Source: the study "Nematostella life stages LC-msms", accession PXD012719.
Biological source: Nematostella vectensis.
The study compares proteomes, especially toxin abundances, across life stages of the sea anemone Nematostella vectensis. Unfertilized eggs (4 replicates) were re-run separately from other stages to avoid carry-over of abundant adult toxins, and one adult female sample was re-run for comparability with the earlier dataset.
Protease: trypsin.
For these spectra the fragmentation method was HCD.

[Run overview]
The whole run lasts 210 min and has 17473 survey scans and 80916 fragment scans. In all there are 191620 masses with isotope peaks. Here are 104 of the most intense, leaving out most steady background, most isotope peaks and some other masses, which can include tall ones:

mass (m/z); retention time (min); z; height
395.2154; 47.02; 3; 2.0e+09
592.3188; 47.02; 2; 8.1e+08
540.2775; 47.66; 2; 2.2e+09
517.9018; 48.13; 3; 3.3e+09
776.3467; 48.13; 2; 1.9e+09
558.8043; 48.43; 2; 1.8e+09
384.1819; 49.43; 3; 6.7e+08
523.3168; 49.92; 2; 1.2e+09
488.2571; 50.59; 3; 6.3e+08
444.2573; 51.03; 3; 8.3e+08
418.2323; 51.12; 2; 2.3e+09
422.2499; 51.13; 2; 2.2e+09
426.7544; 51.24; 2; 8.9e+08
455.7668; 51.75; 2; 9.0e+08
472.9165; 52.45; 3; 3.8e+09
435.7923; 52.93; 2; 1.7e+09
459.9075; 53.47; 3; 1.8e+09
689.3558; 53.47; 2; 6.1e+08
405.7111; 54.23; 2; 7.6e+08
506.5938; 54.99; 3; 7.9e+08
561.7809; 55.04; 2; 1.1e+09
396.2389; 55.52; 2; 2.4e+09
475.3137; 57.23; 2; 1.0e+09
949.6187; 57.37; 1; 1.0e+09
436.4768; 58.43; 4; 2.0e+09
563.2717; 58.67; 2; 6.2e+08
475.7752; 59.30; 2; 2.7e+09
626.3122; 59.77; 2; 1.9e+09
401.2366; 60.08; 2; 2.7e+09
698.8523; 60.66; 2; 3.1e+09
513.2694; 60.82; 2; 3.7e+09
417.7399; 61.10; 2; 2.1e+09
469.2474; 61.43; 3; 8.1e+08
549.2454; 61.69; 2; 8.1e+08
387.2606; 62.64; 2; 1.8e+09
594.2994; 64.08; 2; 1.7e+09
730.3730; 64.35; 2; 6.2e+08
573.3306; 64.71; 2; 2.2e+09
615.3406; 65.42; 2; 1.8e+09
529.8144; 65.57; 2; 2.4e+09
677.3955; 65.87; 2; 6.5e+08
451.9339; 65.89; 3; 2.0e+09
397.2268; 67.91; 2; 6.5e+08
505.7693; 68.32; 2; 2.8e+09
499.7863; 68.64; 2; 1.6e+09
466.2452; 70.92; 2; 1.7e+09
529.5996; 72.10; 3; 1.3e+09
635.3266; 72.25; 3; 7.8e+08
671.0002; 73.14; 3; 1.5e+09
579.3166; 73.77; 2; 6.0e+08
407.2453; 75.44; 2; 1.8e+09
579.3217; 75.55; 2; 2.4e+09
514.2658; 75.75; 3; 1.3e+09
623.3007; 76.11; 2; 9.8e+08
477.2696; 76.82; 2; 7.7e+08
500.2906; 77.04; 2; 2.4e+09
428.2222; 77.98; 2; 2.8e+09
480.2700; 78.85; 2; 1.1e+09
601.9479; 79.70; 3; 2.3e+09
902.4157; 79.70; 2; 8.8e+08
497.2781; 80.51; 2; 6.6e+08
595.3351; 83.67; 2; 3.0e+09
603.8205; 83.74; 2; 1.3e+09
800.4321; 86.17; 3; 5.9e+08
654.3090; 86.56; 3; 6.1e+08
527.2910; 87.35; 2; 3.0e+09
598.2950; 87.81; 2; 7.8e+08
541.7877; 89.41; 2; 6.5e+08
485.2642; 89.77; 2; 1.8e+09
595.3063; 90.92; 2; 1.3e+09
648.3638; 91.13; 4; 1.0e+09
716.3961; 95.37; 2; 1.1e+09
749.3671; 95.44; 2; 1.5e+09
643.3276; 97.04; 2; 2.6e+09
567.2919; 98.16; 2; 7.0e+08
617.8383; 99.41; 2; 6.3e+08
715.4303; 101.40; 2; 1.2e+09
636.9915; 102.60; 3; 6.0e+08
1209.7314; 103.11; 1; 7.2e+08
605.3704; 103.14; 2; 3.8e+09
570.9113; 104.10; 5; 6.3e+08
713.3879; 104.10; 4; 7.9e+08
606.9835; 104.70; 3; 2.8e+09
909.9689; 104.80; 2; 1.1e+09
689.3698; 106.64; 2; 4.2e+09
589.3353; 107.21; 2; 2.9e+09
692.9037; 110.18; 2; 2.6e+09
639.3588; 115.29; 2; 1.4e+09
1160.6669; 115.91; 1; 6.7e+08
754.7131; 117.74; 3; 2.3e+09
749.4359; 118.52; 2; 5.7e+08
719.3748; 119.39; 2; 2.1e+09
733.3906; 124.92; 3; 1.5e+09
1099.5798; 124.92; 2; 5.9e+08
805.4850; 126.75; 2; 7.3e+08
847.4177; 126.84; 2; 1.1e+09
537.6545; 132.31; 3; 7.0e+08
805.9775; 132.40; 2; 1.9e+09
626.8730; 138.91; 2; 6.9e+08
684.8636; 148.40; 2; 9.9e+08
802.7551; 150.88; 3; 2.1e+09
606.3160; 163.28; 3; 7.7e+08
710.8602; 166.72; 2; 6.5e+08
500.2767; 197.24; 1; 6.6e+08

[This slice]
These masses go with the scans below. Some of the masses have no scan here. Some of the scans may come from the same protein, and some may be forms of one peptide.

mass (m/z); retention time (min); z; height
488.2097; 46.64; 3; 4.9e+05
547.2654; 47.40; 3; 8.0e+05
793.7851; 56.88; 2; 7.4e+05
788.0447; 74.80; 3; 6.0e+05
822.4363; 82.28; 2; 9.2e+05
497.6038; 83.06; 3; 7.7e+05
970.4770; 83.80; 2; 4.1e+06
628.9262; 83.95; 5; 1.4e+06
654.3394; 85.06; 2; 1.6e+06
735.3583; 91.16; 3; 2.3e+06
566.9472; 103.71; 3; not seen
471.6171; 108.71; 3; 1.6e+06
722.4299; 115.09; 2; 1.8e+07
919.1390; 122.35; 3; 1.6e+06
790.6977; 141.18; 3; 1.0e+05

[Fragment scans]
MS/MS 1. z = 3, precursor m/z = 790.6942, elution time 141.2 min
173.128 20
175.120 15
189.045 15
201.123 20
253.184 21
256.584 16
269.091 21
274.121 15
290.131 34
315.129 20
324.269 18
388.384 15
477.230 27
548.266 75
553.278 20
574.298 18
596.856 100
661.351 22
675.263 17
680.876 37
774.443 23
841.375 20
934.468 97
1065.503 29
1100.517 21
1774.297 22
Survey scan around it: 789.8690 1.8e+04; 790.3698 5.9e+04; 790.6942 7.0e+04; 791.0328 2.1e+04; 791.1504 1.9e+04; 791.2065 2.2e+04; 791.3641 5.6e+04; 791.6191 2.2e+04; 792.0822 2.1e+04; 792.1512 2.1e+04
What each peak is: 477.230 (y4), 548.266 (y5 +A), 661.351 (y6 +L), 774.443 (y7 +L), 934.468 (y8 +C(+57.02)), 1065.503 (y9 +M), 290.131 (a2), 274.121 (int C(+57.02)L), 315.129 (int QAD)
Possible identities:
#1 MWTTNGIQADWMC(+57.02)LLANTDK isolated at M+1, tentative
#2 MWTTN(+0.98)GIQADWMC(+57.02)LLANTDK, speculative
From: Acyl-CoA dehydrogenase 6 (NEMVEDRAFT_v1g247336, A7STN4)

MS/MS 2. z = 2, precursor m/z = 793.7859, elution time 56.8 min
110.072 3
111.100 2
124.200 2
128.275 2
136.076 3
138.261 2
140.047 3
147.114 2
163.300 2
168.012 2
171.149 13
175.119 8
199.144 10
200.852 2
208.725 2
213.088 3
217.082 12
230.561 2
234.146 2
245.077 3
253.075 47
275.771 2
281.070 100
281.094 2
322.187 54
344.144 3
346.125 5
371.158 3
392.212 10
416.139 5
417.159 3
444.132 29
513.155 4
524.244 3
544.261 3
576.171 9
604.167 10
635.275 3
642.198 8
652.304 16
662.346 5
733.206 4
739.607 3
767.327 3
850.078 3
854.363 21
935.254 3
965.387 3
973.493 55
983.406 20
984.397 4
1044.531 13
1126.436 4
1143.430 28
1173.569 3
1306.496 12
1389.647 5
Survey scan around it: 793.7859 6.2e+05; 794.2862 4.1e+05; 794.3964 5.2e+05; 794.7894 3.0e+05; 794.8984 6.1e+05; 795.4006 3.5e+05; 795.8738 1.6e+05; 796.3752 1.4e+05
What each peak is: 175.119 (y1 +R), 322.187 (y2 +F), 524.244 (y4 +SD), 652.304 (y5 +Q), 767.327 (y6 +D), 854.363 (y7 +S), 983.406 (y8 +E), 1143.430 (y9 +C(+57.02)), 1306.496 (y10 +Y), 281.070 (b2 +C(+39.99)H), 444.132 (b3 +Y), 604.167 (b4 +C(+57.02)), 733.206 (b5 +E), 635.275 (y5-NH3), 965.387 (y8-H2O), 253.075 (a2), 416.139 (a3), 576.171 (a4), 217.082 (int ES), 110.072 (imm. H), 136.076 (imm. Y)
Possible identities:
#1 C(+39.99)HYC(+57.02)ESDQSDFR, fair
From: Uncharacterized protein (NEMVEDRAFT_v1g246192, A7SMG6), if the peptide is right

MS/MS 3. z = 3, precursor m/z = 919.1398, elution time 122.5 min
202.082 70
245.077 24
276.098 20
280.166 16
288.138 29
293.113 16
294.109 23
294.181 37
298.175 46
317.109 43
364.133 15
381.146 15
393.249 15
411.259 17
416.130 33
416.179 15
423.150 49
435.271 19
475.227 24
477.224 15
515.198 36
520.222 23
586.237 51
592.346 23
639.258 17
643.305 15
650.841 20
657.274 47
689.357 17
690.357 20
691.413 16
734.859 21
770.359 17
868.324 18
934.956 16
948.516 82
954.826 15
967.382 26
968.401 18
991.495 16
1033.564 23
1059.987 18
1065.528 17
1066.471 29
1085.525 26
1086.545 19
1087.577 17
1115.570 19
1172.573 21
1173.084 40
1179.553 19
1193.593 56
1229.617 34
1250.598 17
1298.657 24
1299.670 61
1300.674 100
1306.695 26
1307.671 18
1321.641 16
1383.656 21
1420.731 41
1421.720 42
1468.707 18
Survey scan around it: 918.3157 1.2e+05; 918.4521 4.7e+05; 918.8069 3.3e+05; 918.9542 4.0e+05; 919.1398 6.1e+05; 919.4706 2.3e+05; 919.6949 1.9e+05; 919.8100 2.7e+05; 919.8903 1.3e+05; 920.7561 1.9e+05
What each peak is: 435.271 (y3 +FLR), 948.516 (y8), 1383.656 (y12), 934.956 (y16^2), 991.495 (y17^2 +I), 1172.573 (y20^2 +NTF), 298.175 (b3 +SPL), 411.259 (b4 +L), 280.166 (b3-H2O), 393.249 (b4-H2O), 1173.084 (y20^2+i)
Possible identities:
#1 SPLLNTFILDKESSC(+57.02)TPTSIDFLR isolated at M+1, good
From: Striatin N-terminal domain-containing protein (NEMVEDRAFT_v1g83462, A7RJ76)

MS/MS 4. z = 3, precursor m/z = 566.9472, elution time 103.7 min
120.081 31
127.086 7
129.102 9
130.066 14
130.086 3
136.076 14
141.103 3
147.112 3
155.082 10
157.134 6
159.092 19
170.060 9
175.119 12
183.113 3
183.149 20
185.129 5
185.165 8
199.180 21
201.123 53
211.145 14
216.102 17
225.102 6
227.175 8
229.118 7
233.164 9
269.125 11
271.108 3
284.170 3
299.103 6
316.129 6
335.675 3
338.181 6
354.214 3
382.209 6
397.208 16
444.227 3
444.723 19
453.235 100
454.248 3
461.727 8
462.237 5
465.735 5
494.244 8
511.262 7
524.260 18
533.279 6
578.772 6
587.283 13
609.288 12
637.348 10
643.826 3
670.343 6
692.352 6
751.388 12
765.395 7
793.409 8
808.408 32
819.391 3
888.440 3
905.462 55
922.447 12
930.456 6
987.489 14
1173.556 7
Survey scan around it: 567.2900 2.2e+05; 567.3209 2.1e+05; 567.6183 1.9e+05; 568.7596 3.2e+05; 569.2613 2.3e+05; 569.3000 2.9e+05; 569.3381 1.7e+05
What each peak is: 175.119 (y1 +R), 533.279 (y4 +MLN), 670.343 (y5 +H), 335.675 (y5^2), 930.456 (y7 +PY), 465.735 (y7^2), 987.489 (y8 +G), 494.244 (y8^2), 1173.556 (y9 +W), 587.283 (y9^2), 643.826 (y10^2 +L), 692.352 (y11^2 +P), 316.129 (b2 +WE), 578.772 (y9-NH3^2), 136.076 (imm. Y), 159.092 (imm. W)
Possible identities:
#1 WEPLWGPYHMLNR, firm
From: Uncharacterized protein (NEMVEDRAFT_v1g212706, A7SIA6)

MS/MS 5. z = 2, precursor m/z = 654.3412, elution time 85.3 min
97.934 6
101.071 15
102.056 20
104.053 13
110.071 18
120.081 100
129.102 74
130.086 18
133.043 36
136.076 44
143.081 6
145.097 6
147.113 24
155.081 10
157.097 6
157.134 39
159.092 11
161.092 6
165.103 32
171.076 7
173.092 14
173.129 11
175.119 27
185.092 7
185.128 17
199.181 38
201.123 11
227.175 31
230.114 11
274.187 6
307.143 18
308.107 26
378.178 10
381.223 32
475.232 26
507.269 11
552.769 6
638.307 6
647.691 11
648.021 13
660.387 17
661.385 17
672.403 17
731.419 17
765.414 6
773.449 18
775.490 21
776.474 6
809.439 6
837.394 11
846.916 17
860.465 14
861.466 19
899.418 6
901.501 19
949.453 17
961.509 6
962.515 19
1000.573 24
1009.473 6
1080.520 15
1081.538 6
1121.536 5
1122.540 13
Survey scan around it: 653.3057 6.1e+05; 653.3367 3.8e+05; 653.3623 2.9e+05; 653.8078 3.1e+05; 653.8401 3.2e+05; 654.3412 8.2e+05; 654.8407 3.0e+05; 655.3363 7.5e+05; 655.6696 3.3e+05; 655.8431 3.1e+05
What each peak is: 175.119 (y1 +R), 274.187 (y2 +V), 672.403 (y6), 773.449 (y7 +T), 901.501 (y8 +Q), 1000.573 (y9 +V), 308.107 (b2 +FC(+57.02)), 101.071 (imm. Q), 102.056 (imm. E), 120.081 (imm. F), 133.043 (imm. C(cam))
Possible identities:
#1 FC(+57.02)VQTGVLEVR, firm
From: Laminin subunit gamma-1 (NEMVEDRAFT_v1g119462, A7SIF3)

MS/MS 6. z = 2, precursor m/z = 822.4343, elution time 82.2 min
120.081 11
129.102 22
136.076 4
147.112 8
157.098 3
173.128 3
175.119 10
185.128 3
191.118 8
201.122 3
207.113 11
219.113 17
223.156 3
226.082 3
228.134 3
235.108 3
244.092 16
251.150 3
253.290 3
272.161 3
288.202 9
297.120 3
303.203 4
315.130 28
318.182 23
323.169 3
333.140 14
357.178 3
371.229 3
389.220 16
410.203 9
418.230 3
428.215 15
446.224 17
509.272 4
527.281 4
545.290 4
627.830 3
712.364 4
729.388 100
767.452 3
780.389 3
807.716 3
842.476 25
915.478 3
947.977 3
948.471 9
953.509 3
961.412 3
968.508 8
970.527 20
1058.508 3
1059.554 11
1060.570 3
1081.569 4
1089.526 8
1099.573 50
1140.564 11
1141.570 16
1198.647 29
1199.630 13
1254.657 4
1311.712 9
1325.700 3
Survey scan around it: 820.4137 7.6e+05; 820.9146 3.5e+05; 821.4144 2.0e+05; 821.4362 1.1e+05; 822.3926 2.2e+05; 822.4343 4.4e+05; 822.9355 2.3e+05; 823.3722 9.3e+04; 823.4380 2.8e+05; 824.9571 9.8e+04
What each peak is: 175.119 (y1 +R), 288.202 (y2 +L), 729.388 (y7), 842.476 (y8 +L), 970.527 (y9 +Q), 1099.573 (y10 +E), 1198.647 (y11 +V), 1311.712 (y12 +L), 333.140 (b4), 446.224 (b5 +L), 545.290 (b6 +V), 915.478 (b9 +EQL), 712.364 (y7-NH3), 953.509 (y9-NH3), 1081.569 (y10-H2O), 244.092 (b3-H2O), 315.130 (b4-H2O), 428.215 (b5-H2O), 527.281 (b6-H2O), 418.230 (a5), 185.128 (int AL), 272.161 (int SAL), 357.178 (int VEQ), 371.229 (int SALV)
Possible identities:
#1 SSSALVEQLPAGSELR, firm
From: O-methyltransferase domain-containing protein (NEMVEDRAFT_v1g164601, A7RZQ4)

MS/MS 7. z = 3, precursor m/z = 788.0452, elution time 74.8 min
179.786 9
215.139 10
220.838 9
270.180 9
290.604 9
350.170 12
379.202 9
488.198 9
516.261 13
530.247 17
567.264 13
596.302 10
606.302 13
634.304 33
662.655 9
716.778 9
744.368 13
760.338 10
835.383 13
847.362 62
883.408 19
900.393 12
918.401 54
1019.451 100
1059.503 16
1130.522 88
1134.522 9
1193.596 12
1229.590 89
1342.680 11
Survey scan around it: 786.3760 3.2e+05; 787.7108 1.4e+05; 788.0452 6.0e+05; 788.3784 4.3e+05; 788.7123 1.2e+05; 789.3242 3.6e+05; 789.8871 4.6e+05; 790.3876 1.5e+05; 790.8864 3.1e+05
What each peak is: 379.202 (y3 +TMK), 516.261 (y4 +H), 760.338 (y6 +ED), 847.362 (y7 +S), 918.401 (y8 +A), 1019.451 (y9 +T), 350.170 (b3 +SVY), 634.304 (b5 +FH), 1059.503 (b9), 530.247 (b9^2), 1130.522 (b10 +A), 1229.590 (b11 +V), 1342.680 (b12 +I), 900.393 (y8-H2O), 606.302 (b11-H2O^2), 215.139 (int IT), 596.302 (int PQEAAV)
Possible identities:
#1 SVYFHPQEAAVITASEDHTMK isolated at M+1, firm
From: Striatin N-terminal domain-containing protein (NEMVEDRAFT_v1g83462, A7RJ76)

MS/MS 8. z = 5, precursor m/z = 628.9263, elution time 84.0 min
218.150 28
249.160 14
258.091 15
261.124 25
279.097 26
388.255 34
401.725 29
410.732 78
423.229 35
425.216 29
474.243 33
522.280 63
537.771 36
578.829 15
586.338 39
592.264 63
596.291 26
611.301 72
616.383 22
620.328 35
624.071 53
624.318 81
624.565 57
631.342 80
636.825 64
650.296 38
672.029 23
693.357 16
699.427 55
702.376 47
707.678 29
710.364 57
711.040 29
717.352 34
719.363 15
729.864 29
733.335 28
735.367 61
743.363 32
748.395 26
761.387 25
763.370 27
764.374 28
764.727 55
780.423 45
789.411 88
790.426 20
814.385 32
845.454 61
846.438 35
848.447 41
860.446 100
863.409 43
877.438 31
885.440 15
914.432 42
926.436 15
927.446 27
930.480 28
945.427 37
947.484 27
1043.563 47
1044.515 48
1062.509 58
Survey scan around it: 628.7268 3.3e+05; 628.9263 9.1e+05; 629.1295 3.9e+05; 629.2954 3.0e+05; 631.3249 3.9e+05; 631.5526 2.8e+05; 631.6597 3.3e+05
What each peak is: 218.150 (y2 +AK), 388.255 (y4 +GL), 631.342 (y7 +GAD), 702.376 (y8 +A), 789.411 (y9 +S), 860.446 (y10 +A), 780.423 (y16^2), 672.029 (y20^3), 764.727 (y22^3 +YD), 735.367 (b6), 848.447 (b7 +I), 717.352 (b6-H2O)
Possible identities:
#1 KKFDESIYDVAFHPTKPYIASAGADGLAK isolated at M+1, good
From: Striatin N-terminal domain-containing protein (NEMVEDRAFT_v1g83462, A7RJ76)

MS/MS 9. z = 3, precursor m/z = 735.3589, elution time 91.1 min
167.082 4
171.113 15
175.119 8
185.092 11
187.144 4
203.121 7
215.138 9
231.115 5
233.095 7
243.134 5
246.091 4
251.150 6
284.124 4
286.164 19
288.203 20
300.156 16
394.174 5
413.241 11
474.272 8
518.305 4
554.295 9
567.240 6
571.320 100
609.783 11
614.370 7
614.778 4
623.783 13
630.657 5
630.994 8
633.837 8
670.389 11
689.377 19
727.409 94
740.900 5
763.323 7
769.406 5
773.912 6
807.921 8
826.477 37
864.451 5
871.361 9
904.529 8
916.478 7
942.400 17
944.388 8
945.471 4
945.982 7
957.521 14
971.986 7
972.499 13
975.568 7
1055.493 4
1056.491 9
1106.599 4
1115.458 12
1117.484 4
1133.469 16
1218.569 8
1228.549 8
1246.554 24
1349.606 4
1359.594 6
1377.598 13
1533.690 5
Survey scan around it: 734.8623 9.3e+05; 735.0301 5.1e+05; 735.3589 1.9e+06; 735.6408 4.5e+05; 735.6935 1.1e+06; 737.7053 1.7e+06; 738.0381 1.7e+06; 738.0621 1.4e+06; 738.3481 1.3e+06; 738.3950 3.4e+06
What each peak is: none made
Possible identities: no reliable match

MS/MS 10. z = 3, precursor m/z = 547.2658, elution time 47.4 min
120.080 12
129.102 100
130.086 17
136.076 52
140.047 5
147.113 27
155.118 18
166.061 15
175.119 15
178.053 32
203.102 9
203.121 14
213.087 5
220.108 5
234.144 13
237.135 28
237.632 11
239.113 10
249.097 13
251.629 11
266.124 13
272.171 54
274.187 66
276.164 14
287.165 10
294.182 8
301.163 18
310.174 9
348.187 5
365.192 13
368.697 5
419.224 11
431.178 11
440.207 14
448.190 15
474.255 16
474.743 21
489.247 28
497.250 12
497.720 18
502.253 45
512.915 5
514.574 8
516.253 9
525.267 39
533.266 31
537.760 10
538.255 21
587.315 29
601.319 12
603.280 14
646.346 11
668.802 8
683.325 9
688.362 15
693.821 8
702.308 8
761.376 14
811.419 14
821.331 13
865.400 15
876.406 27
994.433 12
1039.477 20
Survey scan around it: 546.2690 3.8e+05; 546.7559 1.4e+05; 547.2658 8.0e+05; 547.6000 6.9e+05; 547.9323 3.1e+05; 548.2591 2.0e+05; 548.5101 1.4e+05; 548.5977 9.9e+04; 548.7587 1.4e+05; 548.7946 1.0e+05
What each peak is: 147.113 (y1 +K), 234.144 (y2 +S), 348.187 (y3 +N), 419.224 (y4 +A), 533.266 (y5 +N), 646.346 (y6 +I), 761.376 (y7 +D), 876.406 (y8 +D), 237.135 (b2 +VH), 365.192 (b3 +Q), 502.253 (b4 +H), 251.629 (b4^2), 601.319 (b5 +V), 301.163 (b5^2), 440.207 (b7^2 +YD), 994.433 (b8 +D), 497.720 (b8^2), 129.102 (y1-H2O), 130.086 (y1-NH3), 693.821 (y12-NH3^2), 474.255 (a4), 136.076 (imm. Y)
Possible identities:
#1 VHQHVYDDINANSK, firm
From: 28S ribosomal protein S22, mitochondrial (NEMVEDRAFT_v1g100982, A7S1L9)

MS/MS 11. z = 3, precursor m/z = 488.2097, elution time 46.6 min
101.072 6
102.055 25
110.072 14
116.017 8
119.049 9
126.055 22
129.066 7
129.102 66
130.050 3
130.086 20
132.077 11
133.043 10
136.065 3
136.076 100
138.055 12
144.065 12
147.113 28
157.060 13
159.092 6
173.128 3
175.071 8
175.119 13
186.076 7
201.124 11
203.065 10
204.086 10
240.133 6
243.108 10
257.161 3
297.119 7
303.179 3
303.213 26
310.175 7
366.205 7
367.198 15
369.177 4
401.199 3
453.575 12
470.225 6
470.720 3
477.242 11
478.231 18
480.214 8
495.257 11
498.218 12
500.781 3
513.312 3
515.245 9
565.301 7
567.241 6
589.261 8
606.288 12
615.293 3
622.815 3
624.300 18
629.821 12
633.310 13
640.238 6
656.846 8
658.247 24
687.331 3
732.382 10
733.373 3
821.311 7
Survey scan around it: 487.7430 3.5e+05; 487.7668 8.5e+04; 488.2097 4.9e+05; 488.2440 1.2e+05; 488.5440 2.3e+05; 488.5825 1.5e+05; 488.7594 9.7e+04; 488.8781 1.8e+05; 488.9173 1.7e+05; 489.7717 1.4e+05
What each peak is: 147.113 (y1 +K), 310.175 (y2 +Y), 367.198 (y3 +G), 495.257 (y4 +Q), 624.300 (y5 +E), 129.102 (y1-H2O), 130.086 (y1-NH3), 477.242 (y4-H2O), 478.231 (y4-NH3), 606.288 (y5-H2O), 369.177 (b3-H2O), 498.218 (b4-H2O), 658.247 (b5-H2O), 821.311 (b6-H2O), 102.055 (a1), 101.072 (imm. Q), 133.043 (imm. C(cam)), 136.076 (imm. Y)
Possible identities:
#1 EEKEC(+57.02)YEQGYK, firm
From: Uncharacterized protein (NEMVEDRAFT_v1g246192, A7SMG6)

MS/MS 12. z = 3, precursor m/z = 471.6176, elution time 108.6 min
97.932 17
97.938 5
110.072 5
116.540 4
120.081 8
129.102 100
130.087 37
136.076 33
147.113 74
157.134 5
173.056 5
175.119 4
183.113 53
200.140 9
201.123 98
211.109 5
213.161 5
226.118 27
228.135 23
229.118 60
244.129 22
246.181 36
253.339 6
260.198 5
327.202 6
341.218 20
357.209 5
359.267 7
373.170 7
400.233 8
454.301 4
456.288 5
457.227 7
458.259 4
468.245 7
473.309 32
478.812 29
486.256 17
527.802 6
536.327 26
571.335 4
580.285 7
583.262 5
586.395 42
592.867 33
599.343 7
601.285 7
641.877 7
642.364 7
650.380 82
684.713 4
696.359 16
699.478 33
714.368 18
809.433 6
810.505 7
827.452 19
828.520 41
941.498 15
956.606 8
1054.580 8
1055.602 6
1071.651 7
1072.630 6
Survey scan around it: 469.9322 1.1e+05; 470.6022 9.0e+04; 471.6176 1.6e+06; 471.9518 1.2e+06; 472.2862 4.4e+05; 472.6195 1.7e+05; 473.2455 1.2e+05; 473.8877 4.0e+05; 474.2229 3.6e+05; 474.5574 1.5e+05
What each peak is: 147.113 (y1 +K), 246.181 (y2 +V), 359.267 (y3 +L), 473.309 (y4 +N), 586.395 (y5 +I), 699.478 (y6 +I), 828.520 (y7 +E), 956.606 (y8 +K), 478.812 (y8^2), 1071.651 (y9 +D), 536.327 (y9^2), 592.867 (y10^2 +L), 650.380 (y11^2 +D), 229.118 (b2 +LD), 457.227 (b4 +LD), 714.368 (b6 +KE), 827.452 (b7 +I), 1054.580 (b9 +IN), 129.102 (y1-H2O), 130.087 (y1-NH3), 456.288 (y4-NH3), 810.505 (y7-H2O), 211.109 (b2-H2O), 696.359 (b6-H2O), 809.433 (b7-H2O), 201.123 (a2), 200.140 (int IN-CO), 213.161 (int LV), 228.135 (int IN), 244.129 (int DK), 327.202 (int NLV), 341.218 (int IIN), 373.170 (int DKE), 454.301 (int IINL), 486.256 (int LDKE)
Possible identities:
#1 LDLDKEIINLVK, fair

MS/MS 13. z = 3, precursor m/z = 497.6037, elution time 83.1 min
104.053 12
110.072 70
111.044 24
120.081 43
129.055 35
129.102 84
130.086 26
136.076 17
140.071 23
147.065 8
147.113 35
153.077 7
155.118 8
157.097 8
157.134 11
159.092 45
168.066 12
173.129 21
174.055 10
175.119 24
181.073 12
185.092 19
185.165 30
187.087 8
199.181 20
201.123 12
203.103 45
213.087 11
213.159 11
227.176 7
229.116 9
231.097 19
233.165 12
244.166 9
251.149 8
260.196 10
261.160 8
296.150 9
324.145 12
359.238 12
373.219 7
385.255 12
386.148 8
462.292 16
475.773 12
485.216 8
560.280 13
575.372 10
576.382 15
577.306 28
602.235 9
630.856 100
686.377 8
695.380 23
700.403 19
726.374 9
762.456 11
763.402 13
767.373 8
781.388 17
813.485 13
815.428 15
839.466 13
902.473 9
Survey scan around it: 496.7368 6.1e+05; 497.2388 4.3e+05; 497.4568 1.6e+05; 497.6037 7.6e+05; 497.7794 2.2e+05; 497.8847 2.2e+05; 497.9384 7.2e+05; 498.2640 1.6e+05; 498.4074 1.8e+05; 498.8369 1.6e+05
What each peak is: none made
Possible identities: none found

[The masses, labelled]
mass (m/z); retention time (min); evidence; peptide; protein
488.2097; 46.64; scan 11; EEKEC(+57.02)YEQGYK; Uncharacterized protein (A7SMG6)
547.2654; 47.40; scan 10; VHQHVYDDINANSK; 28S ribosomal protein S22, mitochondrial (A7S1L9)
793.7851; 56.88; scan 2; C(+39.99)HYC(+57.02)ESDQSDFR (uncertain); Uncharacterized protein (A7SMG6), if the peptide is right
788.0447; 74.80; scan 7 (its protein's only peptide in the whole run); SVYFHPQEAAVITASEDHTMK isolated at M+1; Striatin N-terminal domain-containing protein (A7RJ76) (rests on one peptide)
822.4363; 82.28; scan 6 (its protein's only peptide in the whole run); SSSALVEQLPAGSELR; O-methyltransferase domain-containing protein (A7RZQ4) (rests on one peptide)
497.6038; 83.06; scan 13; unknown; -
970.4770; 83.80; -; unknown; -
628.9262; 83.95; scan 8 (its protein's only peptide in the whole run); KKFDESIYDVAFHPTKPYIASAGADGLAK isolated at M+1; Striatin N-terminal domain-containing protein (A7RJ76) (rests on one peptide)
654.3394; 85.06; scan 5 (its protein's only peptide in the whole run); FC(+57.02)VQTGVLEVR; Laminin subunit gamma-1 (A7SIF3) (rests on one peptide)
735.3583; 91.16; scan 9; unknown; -
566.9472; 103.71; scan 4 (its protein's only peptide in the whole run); WEPLWGPYHMLNR; Uncharacterized protein (A7SIA6) (rests on one peptide)
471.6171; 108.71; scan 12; LDLDKEIINLVK (uncertain); -
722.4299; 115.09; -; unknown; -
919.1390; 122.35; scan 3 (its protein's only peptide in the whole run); SPLLNTFILDKESSC(+57.02)TPTSIDFLR isolated at M+1; Striatin N-terminal domain-containing protein (A7RJ76) (rests on one peptide)
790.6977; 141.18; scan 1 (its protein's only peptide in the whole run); MWTTNGIQADWMC(+57.02)LLANTDK isolated at M+1 (uncertain); Acyl-CoA dehydrogenase 6 (A7STN4) (rests on one peptide)

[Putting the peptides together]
- Scans 3, 7 and 8: 3 peptides of Striatin N-terminal domain-containing protein (NEMVEDRAFT_v1g83462, A7RJ76). These scans cover residues 347-367, 481-504 and 628-656 of its 659 residues.